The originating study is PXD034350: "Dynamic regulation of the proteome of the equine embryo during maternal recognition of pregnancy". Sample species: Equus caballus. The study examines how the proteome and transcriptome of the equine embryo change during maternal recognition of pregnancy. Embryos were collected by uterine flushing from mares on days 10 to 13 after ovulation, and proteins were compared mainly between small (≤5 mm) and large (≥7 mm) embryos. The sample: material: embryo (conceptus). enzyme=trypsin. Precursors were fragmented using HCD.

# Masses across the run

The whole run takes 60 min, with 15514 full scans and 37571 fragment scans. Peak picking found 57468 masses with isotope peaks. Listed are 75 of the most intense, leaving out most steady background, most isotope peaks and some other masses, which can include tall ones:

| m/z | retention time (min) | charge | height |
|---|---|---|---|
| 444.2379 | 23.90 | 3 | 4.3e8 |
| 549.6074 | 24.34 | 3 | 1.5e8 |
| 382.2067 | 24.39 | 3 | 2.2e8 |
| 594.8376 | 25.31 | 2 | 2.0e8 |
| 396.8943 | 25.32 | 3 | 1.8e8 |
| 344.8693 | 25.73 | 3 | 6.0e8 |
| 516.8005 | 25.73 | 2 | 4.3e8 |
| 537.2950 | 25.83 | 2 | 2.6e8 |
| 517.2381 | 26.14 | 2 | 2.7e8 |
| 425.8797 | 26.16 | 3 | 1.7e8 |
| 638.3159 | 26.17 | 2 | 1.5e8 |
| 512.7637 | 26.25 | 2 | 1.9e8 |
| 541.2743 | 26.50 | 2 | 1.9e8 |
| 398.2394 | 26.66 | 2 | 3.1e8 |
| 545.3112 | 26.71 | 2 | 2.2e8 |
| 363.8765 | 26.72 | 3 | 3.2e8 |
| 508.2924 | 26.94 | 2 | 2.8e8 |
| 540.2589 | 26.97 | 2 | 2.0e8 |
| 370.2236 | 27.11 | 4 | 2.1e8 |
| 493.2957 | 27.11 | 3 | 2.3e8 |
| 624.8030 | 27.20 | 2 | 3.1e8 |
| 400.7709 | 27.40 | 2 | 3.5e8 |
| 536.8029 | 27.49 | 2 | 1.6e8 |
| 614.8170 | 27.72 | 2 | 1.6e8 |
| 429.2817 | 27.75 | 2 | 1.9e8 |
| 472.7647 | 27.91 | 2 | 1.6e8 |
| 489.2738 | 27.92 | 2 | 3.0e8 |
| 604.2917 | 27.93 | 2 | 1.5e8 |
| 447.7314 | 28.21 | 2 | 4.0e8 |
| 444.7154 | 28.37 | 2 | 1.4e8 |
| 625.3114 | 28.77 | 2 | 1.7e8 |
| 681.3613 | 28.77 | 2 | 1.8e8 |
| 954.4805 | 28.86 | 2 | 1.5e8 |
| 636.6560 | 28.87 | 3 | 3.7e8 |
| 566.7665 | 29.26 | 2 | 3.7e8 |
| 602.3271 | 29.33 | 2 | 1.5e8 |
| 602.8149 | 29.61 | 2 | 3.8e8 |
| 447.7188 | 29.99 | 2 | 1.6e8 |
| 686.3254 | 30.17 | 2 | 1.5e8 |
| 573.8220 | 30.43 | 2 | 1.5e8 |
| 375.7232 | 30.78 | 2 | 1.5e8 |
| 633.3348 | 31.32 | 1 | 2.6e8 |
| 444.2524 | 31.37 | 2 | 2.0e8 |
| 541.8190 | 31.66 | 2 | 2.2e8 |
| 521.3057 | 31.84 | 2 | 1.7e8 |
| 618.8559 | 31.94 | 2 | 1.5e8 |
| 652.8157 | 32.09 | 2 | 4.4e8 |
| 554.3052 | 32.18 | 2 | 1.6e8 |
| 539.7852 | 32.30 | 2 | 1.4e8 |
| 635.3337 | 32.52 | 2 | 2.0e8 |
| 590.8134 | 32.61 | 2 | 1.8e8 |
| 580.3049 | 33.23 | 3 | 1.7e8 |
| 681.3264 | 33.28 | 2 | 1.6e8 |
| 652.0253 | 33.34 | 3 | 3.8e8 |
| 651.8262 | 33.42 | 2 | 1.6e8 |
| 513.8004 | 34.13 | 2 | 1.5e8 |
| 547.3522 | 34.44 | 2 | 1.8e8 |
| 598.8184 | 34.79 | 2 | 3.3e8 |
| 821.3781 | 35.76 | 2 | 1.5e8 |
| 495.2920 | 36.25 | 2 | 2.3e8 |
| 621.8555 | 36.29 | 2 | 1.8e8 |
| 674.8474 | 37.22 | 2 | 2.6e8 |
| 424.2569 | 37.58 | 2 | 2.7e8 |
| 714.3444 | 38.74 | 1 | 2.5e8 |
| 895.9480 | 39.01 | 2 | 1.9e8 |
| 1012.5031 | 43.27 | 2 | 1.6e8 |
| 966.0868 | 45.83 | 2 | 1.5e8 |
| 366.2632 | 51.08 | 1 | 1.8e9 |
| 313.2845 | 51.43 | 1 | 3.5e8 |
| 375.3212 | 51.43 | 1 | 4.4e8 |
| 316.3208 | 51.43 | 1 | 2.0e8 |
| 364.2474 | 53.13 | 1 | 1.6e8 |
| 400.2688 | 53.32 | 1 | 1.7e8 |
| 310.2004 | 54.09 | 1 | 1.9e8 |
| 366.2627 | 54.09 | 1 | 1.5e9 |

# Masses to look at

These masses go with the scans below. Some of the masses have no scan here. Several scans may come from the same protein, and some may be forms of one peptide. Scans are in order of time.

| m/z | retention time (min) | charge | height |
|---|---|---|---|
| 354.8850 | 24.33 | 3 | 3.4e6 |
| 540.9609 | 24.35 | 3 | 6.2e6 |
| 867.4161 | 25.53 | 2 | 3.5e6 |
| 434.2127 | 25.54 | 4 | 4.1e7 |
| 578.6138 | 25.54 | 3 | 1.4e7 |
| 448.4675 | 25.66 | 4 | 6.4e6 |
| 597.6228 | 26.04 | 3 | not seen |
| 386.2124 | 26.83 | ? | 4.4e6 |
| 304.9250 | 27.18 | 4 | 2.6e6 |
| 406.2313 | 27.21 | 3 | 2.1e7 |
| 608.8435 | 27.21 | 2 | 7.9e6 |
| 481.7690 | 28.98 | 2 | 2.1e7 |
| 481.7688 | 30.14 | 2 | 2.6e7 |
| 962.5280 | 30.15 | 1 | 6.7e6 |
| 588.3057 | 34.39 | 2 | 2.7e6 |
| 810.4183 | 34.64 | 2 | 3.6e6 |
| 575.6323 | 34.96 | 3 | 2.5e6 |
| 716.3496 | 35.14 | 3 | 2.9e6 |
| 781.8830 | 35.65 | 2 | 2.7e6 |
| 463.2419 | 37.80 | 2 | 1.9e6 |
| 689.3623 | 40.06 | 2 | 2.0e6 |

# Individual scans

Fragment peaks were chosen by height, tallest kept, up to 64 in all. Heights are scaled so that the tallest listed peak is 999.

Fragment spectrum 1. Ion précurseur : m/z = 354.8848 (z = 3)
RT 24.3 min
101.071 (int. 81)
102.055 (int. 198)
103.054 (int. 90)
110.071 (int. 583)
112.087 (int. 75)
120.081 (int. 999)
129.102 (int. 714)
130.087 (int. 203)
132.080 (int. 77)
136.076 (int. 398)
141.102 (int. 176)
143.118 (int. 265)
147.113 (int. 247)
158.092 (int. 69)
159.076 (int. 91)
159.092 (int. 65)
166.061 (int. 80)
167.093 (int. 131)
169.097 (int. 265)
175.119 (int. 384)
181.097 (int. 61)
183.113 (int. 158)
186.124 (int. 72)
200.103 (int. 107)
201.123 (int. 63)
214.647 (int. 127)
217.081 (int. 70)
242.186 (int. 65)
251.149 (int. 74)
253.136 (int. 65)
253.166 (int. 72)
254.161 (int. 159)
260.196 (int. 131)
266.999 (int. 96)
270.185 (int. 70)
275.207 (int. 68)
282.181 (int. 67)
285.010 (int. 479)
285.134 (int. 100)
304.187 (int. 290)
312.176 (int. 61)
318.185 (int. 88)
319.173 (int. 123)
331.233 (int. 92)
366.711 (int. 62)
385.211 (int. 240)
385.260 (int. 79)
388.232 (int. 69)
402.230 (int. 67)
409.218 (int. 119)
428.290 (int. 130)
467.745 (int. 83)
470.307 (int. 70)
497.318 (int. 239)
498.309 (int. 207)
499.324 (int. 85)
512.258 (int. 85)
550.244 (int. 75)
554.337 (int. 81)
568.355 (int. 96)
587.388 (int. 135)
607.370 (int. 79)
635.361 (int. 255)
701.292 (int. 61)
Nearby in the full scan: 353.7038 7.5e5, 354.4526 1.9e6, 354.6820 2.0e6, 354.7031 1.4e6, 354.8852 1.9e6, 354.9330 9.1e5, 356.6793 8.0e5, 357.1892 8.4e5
What it could be:
#1 LRDLHPALK (0.99)
Marked peaks: 110.071: imm. H, 112.087: imm. R-NH3, 129.102: y1-H2O, 130.087: y1-NH3, 147.113: y1, 214.647: y4++, 242.186: y2-H2O, 253.166: b2-NH3, 260.196: y2, 282.181: internal-PAL, 318.185: b5++, 331.233: y3, 366.711: b6++, 402.230: b7++, 428.290: y4, 607.370: a5, 635.361: b5

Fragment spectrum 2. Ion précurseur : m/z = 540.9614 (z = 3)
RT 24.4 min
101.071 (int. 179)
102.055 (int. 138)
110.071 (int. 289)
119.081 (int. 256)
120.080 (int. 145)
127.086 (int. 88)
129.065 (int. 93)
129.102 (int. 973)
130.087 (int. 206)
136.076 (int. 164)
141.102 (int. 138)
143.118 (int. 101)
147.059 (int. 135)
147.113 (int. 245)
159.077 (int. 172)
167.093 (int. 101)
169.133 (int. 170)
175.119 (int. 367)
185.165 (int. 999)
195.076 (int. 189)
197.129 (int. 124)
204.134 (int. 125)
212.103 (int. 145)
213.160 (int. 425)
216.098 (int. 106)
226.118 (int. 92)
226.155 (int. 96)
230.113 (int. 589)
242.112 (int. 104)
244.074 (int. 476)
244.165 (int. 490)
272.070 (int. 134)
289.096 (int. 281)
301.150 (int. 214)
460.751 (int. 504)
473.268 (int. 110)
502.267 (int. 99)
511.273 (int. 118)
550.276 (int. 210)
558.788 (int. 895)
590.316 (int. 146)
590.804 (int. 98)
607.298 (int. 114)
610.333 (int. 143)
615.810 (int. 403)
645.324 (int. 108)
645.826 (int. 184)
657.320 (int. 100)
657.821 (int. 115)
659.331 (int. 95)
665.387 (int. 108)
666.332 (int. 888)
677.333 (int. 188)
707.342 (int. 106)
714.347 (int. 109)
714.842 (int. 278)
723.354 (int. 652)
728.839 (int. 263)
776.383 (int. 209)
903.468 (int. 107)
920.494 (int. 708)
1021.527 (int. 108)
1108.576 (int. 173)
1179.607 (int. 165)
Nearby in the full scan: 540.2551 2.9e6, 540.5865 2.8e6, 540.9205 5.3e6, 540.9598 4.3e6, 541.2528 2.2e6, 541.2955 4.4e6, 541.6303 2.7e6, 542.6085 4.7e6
What it could be:
#1 VLTQASTPVNHTQPK (0.99)
Marked peaks: 101.071: imm. Q, 110.071: imm. H, 129.102: y1-H2O, 130.087: y1-NH3, 147.113: y1, 185.165: a2, 213.160: b2, 226.155: y2-H2O, 244.165: y2, 301.150: internal-TQA, 460.751: y8++, 473.268: y4, 502.267: y9-H2O++, 511.273: y9++, 590.316: y11++, 610.333: y5, 645.324: y12-H2O++, 645.826: y12-NH3++, 677.333: internal-PVNHTQ, 707.342: y6-NH3, 903.468: y8-NH3, 920.494: y8, 1021.527: y9, 1108.576: y10, 1179.607: y11

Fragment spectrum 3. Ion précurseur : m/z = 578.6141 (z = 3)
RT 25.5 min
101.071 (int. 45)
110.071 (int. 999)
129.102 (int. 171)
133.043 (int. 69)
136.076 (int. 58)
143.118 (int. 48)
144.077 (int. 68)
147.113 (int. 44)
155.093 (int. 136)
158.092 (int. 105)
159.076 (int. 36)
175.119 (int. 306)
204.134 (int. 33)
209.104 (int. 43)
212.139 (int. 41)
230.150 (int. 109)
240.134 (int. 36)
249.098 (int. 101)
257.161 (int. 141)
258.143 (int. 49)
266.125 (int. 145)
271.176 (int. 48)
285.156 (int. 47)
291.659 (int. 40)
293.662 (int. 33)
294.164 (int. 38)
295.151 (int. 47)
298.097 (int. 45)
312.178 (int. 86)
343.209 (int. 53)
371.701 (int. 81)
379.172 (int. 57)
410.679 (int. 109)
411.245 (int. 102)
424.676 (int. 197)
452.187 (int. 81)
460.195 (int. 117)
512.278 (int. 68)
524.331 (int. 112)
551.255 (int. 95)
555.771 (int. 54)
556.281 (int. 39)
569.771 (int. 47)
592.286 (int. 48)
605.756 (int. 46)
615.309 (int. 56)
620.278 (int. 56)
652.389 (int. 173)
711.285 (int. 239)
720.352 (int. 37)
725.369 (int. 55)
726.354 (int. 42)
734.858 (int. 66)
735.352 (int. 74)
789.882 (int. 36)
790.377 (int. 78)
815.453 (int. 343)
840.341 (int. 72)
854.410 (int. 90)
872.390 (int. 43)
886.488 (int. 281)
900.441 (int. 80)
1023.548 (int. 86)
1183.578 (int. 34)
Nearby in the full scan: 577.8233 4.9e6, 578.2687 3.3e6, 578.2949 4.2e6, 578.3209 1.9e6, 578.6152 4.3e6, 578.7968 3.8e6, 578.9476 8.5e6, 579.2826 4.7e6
What it could be:
#1 HQADVC(cam)HAYQIVHR (0.99)
Marked peaks: 101.071: imm. Q, 110.071: imm. H, 133.043: imm. C(cam), 136.076: imm. Y, 158.092: y1-NH3, 175.119: y1, 209.104: internal-HA, 249.098: b2-NH3, 266.125: b2, 294.164: y2-H2O, 295.151: y2-NH3, 298.097: internal-C(cam)H, 312.178: y2, 411.245: y3, 424.676: b7++, 452.187: b4, 460.195: b8++, 512.278: y8++, 524.331: y4, 551.255: b5, 605.756: b10++, 652.389: y5, 711.285: b6, 734.858: y12++, 789.882: y13-H2O++, 790.377: y13-NH3++, 815.453: y6, 886.488: y7, 1023.548: y8, 1183.578: y9

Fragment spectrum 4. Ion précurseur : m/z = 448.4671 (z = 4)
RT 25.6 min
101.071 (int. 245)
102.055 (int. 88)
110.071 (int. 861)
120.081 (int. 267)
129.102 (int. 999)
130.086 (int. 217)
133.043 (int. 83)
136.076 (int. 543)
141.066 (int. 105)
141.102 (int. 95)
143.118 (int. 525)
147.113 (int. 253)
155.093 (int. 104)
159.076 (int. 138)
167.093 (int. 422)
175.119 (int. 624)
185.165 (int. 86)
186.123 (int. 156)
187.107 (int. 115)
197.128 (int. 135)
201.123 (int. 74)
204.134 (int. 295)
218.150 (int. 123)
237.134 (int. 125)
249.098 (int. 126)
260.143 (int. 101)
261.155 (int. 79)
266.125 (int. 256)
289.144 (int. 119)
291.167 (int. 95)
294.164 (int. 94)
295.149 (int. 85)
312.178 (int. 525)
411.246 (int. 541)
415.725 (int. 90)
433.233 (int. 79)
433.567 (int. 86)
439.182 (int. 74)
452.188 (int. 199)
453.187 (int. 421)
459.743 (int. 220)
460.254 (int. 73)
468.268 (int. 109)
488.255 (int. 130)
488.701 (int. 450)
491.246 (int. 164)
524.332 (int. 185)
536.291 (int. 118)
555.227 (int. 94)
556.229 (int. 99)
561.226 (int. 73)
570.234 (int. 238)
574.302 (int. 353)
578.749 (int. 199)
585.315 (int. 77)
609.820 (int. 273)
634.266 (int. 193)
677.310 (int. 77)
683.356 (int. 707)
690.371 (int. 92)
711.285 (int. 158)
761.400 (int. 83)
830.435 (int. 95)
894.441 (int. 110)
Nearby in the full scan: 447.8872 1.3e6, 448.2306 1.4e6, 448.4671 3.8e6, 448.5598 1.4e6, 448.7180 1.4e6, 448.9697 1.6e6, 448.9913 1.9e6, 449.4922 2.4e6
Against scan 3, this peptide measures about 57.02 Da heavier. Shared peaks include that scan's b2, b4, b6, y1, y2, y3 and y4. Shifted by that mass, divided by the ion's charge: that scan's b7++ to 453.187, b8++ to 488.701, b10++ to 634.266.
What it could be:
#1 HQADVC(cam)H(cam)AYQIVHR (0.90)
Marked peaks: 101.071: imm. Q, 110.071: imm. H, 133.043: imm. C(cam), 136.076: imm. Y, 175.119: y1, 249.098: b2-NH3, 266.125: b2, 294.164: y2-H2O, 295.149: y2-NH3, 312.178: y2, 411.246: y3, 452.188: b4, 453.187: b7++, 488.701: b8++, 524.332: y4, 561.226: b9-H2O++, 570.234: b9++, 634.266: b10++, 711.285: b6

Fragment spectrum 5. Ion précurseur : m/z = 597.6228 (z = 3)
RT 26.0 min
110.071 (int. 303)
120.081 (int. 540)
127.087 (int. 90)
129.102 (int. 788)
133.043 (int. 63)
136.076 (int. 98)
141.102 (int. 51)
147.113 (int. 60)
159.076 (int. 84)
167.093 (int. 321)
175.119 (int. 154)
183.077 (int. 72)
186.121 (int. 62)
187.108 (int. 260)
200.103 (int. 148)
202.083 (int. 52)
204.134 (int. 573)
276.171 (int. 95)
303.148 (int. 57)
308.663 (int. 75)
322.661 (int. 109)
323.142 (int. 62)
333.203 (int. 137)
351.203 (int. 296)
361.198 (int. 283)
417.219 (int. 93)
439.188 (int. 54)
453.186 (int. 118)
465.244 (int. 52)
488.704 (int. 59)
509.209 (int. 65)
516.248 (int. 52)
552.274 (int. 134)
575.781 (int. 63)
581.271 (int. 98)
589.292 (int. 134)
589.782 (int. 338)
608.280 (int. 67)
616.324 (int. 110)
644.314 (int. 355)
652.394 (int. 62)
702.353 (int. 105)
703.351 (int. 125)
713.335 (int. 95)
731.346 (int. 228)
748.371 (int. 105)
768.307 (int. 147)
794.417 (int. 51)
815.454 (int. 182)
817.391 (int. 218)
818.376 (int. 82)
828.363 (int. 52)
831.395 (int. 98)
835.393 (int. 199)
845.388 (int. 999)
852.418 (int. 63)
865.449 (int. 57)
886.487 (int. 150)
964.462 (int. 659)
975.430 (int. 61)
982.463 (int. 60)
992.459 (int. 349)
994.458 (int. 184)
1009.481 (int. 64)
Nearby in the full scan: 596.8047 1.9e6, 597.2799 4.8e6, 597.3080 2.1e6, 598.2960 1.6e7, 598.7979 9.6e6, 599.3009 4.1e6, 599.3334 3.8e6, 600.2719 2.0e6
What it could be:
#1 H(cam)QADVC(cam)HAYQIVHR (0.35)
#2 (cam)-HQADVC(cam)HAYQIVHR (0.35)
Marked peaks, assuming the first: 110.071: imm. H, 133.043: imm. C(cam), 136.076: imm. Y, 167.093: a1, 175.119: y1, 323.142: b2, 453.186: b7++, 488.704: b8++, 509.209: b4, 608.280: b5, 652.394: y5, 731.346: b12-H2O++, 768.307: b6, 815.454: y6, 886.487: y7

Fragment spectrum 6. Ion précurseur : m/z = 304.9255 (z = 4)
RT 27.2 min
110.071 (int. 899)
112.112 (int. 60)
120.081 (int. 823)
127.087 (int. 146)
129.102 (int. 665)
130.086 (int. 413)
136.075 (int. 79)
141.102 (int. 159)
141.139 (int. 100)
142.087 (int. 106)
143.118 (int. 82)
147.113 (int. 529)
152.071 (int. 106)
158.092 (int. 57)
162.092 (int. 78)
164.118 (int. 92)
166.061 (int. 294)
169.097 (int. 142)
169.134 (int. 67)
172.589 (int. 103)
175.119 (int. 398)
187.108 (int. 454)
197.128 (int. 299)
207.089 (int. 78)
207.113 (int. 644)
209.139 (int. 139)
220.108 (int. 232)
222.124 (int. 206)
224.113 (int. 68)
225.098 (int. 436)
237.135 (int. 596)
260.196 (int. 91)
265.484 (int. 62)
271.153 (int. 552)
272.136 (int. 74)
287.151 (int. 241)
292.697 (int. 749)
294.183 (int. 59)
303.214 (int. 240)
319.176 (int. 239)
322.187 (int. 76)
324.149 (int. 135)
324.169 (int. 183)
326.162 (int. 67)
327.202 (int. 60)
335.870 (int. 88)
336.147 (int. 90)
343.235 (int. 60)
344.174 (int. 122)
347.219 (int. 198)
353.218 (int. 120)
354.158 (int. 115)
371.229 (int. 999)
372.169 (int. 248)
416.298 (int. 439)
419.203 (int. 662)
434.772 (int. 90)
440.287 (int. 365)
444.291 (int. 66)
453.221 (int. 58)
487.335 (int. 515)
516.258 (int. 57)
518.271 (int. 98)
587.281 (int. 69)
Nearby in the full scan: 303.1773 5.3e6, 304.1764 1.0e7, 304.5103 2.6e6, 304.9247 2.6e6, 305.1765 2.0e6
What it could be:
#1 DVFRDPALKR (0.99)
Marked peaks: 120.081: imm. F, 158.092: y1-NH3, 175.119: y1, 187.108: a2, 292.697: y5++, 303.214: y2, 416.298: y3, 419.203: internal-FRD, 487.335: y4, 516.258: internal-FRDP, 518.271: b4

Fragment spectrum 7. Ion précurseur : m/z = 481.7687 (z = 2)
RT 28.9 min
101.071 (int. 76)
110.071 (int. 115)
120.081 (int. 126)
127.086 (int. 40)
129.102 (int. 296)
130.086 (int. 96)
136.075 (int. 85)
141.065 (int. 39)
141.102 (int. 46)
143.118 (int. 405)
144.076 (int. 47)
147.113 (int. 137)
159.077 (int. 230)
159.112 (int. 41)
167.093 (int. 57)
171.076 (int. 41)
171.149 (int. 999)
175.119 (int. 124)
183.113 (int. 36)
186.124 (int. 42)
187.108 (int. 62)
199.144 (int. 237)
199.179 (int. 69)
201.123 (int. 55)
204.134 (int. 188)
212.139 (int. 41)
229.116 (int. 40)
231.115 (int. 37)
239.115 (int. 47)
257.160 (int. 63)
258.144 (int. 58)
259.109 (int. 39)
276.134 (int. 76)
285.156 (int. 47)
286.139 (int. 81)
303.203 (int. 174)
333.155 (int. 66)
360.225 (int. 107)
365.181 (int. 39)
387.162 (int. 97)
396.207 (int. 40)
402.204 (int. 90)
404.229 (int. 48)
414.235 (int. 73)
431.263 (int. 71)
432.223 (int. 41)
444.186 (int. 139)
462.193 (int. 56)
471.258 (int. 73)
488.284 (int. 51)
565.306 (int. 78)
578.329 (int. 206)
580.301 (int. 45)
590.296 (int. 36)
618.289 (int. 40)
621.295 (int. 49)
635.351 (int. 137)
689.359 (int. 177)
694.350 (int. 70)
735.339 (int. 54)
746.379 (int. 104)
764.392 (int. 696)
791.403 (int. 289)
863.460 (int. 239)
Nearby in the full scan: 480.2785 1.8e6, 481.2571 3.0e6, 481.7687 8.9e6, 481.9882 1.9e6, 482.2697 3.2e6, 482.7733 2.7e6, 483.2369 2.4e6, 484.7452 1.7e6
What it could be:
#1 VVE(cam)FQGVK (0.55)
#2 VVEFQGVK(cam) (0.10)
Marked peaks, assuming the first: 101.071: imm. Q, 120.081: imm. F, 129.102: y1-H2O, 130.086: y1-NH3, 147.113: y1, 171.149: a2, 199.144: b2, 258.144: internal-VE(cam)-CO, 276.134: internal-FQ, 285.156: internal-QGV, 286.139: internal-VE(cam), 303.203: y3, 333.155: internal-FQG, 414.235: y4-NH3, 431.263: y4, 432.223: internal-FQGV, 578.329: y5, 746.379: y6-H2O, 764.392: y6, 863.460: y7

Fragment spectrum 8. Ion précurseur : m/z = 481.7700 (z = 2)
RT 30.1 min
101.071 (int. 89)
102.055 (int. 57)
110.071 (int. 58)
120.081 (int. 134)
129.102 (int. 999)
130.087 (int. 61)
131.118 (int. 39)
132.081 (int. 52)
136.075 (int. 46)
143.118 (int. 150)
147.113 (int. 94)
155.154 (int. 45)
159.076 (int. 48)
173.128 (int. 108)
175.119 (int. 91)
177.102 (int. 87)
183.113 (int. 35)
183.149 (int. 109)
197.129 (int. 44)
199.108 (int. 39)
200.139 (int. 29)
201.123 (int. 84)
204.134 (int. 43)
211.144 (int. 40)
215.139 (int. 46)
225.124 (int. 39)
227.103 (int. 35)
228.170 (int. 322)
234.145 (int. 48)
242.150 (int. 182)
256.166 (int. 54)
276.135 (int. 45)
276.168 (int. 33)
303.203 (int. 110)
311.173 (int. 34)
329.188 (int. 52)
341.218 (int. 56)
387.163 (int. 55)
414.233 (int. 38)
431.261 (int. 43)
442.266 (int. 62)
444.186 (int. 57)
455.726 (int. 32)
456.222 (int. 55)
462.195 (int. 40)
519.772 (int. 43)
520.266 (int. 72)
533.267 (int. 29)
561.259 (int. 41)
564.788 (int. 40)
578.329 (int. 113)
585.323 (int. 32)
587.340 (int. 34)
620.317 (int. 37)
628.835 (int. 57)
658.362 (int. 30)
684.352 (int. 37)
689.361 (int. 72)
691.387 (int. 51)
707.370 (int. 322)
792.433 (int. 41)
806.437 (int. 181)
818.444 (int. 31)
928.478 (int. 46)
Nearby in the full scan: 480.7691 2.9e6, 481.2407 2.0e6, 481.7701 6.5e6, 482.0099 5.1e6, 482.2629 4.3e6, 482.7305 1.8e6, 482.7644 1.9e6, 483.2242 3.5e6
What it could be:
#1 (cam)-VVEFQGVK (0.85)
Marked peaks: 101.071: imm. Q, 102.055: imm. E, 120.081: imm. F, 129.102: a1, 130.087: y1-NH3, 147.113: y1, 228.170: a2, 256.166: b2, 276.135: internal-FQ, 303.203: y3, 414.233: y4-NH3, 431.261: y4, 462.195: internal-EFQG, 578.329: y5, 689.361: y6-H2O, 707.370: y6, 806.437: y7

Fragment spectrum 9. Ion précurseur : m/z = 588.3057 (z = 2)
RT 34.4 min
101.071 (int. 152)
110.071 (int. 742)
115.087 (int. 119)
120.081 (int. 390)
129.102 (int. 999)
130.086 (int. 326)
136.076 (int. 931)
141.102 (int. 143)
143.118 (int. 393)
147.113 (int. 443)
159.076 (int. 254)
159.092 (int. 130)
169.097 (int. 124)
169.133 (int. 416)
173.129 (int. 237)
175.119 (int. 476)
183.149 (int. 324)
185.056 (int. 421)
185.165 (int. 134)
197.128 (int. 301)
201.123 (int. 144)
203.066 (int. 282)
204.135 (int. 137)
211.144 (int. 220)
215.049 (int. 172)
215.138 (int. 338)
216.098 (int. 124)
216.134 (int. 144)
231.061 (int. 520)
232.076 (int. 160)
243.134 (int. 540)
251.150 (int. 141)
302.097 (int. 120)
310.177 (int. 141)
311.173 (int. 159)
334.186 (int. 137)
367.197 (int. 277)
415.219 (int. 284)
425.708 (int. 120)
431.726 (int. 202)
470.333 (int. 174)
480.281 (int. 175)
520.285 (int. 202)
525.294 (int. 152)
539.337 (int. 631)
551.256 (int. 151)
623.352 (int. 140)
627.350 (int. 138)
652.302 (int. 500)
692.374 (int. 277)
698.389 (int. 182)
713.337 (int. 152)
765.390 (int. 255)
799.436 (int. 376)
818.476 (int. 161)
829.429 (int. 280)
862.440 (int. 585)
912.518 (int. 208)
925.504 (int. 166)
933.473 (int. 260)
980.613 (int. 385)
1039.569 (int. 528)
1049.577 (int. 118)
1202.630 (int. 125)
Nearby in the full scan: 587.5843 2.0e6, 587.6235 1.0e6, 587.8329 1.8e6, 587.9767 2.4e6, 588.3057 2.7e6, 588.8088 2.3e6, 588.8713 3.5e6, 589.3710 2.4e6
What it could be:
#1 LEAPLTFNDR (0.99)
Marked peaks: 120.081: imm. F, 175.119: y1, 215.138: a2, 243.134: b2, 431.726: y7++, 551.256: y4, 652.302: y5, 765.390: y6, 862.440: y7, 933.473: y8

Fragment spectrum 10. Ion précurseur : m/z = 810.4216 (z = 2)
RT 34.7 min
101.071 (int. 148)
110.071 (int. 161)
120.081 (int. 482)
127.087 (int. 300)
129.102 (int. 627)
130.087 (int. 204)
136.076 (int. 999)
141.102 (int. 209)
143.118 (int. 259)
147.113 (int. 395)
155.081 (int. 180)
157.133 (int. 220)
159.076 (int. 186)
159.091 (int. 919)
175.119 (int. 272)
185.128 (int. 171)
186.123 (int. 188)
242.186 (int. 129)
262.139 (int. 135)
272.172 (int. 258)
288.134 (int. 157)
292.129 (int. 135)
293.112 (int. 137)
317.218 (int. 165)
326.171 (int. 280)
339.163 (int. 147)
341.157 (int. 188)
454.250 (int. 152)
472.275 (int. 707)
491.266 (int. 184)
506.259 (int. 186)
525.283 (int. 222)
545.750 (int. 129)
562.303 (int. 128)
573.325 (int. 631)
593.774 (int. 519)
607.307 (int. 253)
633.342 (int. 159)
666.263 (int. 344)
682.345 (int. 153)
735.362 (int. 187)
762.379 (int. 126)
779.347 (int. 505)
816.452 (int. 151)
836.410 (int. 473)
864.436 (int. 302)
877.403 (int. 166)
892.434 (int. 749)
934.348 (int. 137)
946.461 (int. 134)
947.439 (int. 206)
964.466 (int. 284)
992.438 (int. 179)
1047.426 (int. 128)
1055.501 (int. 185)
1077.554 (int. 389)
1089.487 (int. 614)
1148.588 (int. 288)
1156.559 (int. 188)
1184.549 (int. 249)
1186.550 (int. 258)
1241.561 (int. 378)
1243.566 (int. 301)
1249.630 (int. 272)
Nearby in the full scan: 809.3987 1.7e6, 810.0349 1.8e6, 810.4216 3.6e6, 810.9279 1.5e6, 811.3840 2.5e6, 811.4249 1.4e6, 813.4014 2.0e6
What it could be:
#1 AIWTALQTQTSNSAK (0.99)
Marked peaks: 101.071: imm. Q, 129.102: y1-H2O, 130.087: y1-NH3, 147.113: y1, 157.133: a2, 159.091: imm. W, 185.128: b2, 454.250: b4-H2O, 506.259: y5, 525.283: b5-H2O, 607.307: y6, 735.362: y7, 836.410: y8, 946.461: y9-H2O, 947.439: y9-NH3, 964.466: y9, 1077.554: y10, 1148.588: y11, 1249.630: y12

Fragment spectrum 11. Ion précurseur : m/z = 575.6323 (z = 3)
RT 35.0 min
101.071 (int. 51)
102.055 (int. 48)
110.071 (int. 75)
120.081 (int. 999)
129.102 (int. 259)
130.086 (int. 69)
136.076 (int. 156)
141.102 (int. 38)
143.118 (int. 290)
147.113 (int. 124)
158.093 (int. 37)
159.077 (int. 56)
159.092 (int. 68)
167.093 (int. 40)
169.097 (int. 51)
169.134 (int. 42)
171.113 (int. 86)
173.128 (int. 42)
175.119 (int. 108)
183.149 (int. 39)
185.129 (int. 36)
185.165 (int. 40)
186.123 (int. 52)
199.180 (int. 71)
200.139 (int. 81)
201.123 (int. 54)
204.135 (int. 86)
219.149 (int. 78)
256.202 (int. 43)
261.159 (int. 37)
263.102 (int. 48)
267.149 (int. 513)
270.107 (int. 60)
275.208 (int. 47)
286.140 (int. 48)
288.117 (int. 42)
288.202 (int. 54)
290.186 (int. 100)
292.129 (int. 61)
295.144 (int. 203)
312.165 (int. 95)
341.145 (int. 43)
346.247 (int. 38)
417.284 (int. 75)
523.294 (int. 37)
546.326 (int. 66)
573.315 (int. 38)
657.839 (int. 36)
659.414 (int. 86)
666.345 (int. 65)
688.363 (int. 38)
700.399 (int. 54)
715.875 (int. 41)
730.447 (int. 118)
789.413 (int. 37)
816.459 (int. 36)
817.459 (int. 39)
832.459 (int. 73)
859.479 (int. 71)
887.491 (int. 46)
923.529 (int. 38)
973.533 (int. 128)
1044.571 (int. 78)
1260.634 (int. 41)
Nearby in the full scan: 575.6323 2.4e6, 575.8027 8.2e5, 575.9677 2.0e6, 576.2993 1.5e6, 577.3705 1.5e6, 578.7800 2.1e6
What it could be:
#1 FFVADTANEALEAAKK (0.99)
Marked peaks: 102.055: imm. E, 120.081: imm. F, 129.102: y1-H2O, 130.086: y1-NH3, 143.118: internal-VA-CO, 147.113: y1, 171.113: internal-VA, 185.129: internal-AL, 200.139: internal-AK, 267.149: a2, 275.208: y2, 286.140: internal-VAD, 295.144: b2, 346.247: y3, 417.284: y4, 546.326: y5, 573.315: y11++, 657.839: y13-NH3++, 659.414: y6, 666.345: y13++, 715.875: y14++, 730.447: y7, 789.413: y15++, 859.479: y8, 973.533: y9, 1044.571: y10, 1260.634: y12

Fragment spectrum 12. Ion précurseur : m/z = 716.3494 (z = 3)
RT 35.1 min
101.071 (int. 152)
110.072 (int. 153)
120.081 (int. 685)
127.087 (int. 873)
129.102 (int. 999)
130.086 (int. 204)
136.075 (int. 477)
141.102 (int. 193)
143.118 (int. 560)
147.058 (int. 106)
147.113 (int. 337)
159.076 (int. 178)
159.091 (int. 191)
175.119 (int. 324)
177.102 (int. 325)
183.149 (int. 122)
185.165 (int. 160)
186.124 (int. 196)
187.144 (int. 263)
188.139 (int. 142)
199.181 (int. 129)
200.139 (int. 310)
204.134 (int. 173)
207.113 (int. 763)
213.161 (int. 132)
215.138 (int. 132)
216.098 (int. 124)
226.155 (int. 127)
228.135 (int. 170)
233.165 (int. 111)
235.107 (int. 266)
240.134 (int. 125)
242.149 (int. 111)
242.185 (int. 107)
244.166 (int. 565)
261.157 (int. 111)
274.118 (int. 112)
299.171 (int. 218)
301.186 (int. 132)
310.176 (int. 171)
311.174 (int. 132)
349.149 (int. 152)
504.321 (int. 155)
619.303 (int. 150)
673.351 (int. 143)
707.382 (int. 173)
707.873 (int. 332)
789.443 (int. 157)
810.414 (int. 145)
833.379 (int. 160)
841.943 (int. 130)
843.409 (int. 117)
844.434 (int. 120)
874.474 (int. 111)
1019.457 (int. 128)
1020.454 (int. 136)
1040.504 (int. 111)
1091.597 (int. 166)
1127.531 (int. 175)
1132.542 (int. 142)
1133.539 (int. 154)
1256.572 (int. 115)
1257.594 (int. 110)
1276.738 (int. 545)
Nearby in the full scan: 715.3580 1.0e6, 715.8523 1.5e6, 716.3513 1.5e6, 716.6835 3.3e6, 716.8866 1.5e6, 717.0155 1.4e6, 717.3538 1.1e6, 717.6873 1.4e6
What it could be:
#1 SFNLTAGSLESTEHTYVYK (0.99)
Marked peaks: 110.072: imm. H, 120.081: imm. F, 129.102: y1-H2O, 130.086: y1-NH3, 136.075: imm. Y, 147.113: y1, 207.113: a2, 216.098: internal-AGS, 235.107: b2, 310.176: y2, 349.149: b3, 673.351: y5, 810.414: y6, 843.409: y15++, 1040.504: y8, 1127.531: y9, 1256.572: y10

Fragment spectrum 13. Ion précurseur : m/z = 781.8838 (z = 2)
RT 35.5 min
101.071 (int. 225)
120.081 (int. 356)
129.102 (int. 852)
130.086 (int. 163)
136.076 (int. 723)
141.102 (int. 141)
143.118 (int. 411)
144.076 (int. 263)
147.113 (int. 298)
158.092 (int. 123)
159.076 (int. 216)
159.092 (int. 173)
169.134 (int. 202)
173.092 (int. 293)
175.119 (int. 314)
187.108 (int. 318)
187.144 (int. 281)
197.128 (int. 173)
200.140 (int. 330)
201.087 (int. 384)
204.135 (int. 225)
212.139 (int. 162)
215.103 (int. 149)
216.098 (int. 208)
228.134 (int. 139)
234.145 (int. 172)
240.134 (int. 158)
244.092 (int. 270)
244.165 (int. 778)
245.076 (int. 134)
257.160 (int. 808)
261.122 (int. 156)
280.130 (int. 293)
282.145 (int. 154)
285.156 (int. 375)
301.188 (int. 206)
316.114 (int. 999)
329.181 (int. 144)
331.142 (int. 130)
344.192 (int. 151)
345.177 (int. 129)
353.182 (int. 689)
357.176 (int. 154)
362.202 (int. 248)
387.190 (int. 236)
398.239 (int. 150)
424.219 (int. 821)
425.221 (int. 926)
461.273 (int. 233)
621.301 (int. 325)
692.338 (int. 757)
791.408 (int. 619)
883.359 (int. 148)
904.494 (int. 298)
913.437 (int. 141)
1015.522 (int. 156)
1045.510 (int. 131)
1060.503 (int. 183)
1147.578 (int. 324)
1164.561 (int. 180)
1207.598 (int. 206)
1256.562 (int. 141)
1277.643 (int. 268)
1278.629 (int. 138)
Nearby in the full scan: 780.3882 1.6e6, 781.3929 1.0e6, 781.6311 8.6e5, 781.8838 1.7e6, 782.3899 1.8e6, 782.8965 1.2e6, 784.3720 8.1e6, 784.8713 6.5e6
What it could be:
#1 AEDVDQLVAC(cam)VQSK isolated at M+1 (0.99)
Marked peaks: 101.071: imm. Q, 129.102: y1-H2O, 130.086: y1-NH3, 147.113: y1, 173.092: a2, 201.087: b2, 234.145: y2, 316.114: b3, 331.142: internal-VAC(cam), 344.192: y3-H2O, 345.177: y3-NH3, 357.176: internal-DQL, 362.202: y3, 461.273: y4, 621.301: y5, 692.338: y6, 791.408: y7, 904.494: y8, 1015.522: y9-NH3, 1147.578: y10

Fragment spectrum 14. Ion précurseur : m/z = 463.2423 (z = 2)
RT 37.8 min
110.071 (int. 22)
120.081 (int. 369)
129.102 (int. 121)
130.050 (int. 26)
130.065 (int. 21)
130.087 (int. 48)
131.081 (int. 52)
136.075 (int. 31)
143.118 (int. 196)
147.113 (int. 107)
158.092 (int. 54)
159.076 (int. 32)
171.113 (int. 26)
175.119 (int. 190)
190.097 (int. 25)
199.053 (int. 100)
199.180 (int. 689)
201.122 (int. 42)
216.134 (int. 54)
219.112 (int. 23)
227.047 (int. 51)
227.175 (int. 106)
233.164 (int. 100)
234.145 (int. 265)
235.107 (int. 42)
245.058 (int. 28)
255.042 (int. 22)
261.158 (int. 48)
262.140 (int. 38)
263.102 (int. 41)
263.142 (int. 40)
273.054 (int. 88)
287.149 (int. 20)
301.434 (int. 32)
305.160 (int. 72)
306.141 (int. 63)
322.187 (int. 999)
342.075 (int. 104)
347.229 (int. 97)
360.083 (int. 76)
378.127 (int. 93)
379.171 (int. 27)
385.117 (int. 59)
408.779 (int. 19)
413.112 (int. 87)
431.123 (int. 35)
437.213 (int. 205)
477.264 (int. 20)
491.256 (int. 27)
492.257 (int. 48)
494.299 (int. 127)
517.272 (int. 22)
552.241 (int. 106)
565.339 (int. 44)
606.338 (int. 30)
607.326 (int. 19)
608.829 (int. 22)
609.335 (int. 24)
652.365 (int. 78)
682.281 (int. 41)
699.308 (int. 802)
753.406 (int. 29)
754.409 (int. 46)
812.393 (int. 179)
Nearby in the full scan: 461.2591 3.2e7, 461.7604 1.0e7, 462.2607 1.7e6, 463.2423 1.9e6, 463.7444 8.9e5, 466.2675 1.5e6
What it could be:
#1 IIFDDFR (0.99)
Marked peaks: 120.081: imm. F, 158.092: y1-NH3, 175.119: y1, 199.180: a2, 227.175: b2, 233.164: internal-IF-CO, 235.107: internal-FD-CO, 261.158: internal-IF, 263.102: internal-FD, 305.160: y2-NH3, 322.187: y2, 378.127: internal-FDD, 437.213: y3, 552.241: y4, 682.281: y5-NH3, 699.308: y5, 812.393: y6

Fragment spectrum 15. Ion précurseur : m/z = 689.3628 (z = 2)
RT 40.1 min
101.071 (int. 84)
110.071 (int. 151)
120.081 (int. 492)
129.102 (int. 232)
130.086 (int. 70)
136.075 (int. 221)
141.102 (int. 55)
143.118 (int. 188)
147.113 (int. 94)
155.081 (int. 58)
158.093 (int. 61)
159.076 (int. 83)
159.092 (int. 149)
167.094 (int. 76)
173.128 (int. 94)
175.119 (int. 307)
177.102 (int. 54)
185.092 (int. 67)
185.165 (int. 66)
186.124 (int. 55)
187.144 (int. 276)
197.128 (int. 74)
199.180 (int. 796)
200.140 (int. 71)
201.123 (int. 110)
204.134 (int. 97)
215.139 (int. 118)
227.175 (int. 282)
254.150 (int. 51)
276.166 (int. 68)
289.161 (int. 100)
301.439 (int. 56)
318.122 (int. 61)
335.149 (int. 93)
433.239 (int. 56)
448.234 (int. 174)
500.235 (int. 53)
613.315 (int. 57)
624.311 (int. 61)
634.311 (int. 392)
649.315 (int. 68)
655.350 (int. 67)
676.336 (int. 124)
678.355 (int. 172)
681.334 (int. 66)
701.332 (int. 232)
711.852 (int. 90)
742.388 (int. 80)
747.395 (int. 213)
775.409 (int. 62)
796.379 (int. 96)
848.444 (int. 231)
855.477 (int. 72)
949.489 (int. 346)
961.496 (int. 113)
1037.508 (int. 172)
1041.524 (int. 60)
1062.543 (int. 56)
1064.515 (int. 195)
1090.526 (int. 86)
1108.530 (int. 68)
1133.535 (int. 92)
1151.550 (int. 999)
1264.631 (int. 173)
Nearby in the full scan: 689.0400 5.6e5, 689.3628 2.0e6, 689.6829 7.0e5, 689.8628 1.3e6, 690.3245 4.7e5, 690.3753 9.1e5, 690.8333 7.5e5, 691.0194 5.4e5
What it could be:
#1 ILSDTTLWLC(cam)R (0.99)
Marked peaks: 158.093: y1-NH3, 159.092: imm. W, 173.128: internal-LS-CO, 175.119: y1, 187.144: internal-TL-CO, 197.128: internal-TL-H2O, 199.180: a2, 201.123: internal-LS, 215.139: internal-TL, 227.175: b2, 318.122: y2-NH3, 335.149: y2, 448.234: y3, 613.315: b6-H2O, 624.311: y10-NH3++, 634.311: y4, 747.395: y5, 848.444: y6, 949.489: y7, 1064.515: y8, 1133.535: y9-H2O, 1151.550: y9, 1264.631: y10

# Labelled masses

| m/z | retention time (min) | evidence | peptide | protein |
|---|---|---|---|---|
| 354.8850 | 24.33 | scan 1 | LRDLHPALK | UGGT1 |
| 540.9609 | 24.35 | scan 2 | VLTQASTPVNHTQPK | TMPRSS2 |
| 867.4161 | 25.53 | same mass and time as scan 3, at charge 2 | HQADVC(cam)HAYQIVHR | LGMN |
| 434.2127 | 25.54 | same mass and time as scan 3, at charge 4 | HQADVC(cam)HAYQIVHR | LGMN |
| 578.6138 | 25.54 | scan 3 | HQADVC(cam)HAYQIVHR | LGMN |
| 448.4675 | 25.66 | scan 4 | HQADVC(cam)H(cam)AYQIVHR | LGMN |
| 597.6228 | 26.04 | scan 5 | H(cam)QADVC(cam)HAYQIVHR (only a guess) | LGMN, if the peptide is right |
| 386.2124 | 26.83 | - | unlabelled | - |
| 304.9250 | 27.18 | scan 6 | DVFRDPALKR | RPL27 |
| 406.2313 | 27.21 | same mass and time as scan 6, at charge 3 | DVFRDPALKR | RPL27 |
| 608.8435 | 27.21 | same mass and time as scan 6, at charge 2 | DVFRDPALKR | RPL27 |
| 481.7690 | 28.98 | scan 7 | VVE(cam)FQGVK (uncertain) | LGMN, if the peptide is right |
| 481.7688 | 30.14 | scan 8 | (cam)-VVEFQGVK | LGMN |
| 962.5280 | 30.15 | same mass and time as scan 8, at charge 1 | (cam)-VVEFQGVK | LGMN |
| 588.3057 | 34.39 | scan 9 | LEAPLTFNDR | TMPRSS2 |
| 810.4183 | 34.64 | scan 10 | AIWTALQTQTSNSAK | UGGT1 |
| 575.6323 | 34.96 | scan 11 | FFVADTANEALEAAKK | SUCLG2 |
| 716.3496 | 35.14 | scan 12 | SFNLTAGSLESTEHTYVYK | PDXDC1 |
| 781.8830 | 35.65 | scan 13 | AEDVDQLVAC(cam)VQSK isolated at M+1 | PDXDC1 |
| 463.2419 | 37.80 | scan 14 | IIFDDFR | STT3A |
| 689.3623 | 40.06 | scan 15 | ILSDTTLWLC(cam)R | PDXDC1 |

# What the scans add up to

- Scans 1 and 10: 2 peptides of UDP-glucose ceramide glucosyltransferase-like 1 (UGGT1, A0A3Q2GVI2). These scans cover residues 335-343 and 850-864 of its 1594 residues.
- Scans 2 and 9: 2 peptides of Transmembrane serine protease 2 (TMPRSS2, A0A9L0T1K7). These scans cover residues 56-70 and 349-358 of its 459 residues.
- Scans 3, 4 and 8: 2 peptides of Legumain (LGMN, F6QSX9). These scans cover residues 56-69 and 291-298 of its 444 residues. Scans 5 and 7 may belong here too.
- Scans 12, 13 and 15: 3 peptides of Pyridoxal-dependent decarboxylase domain-containing protein 1 (PDXDC1, A0A3Q2LMA8). These scans cover residues 117-127, 472-485 and 662-680 of its 786 residues.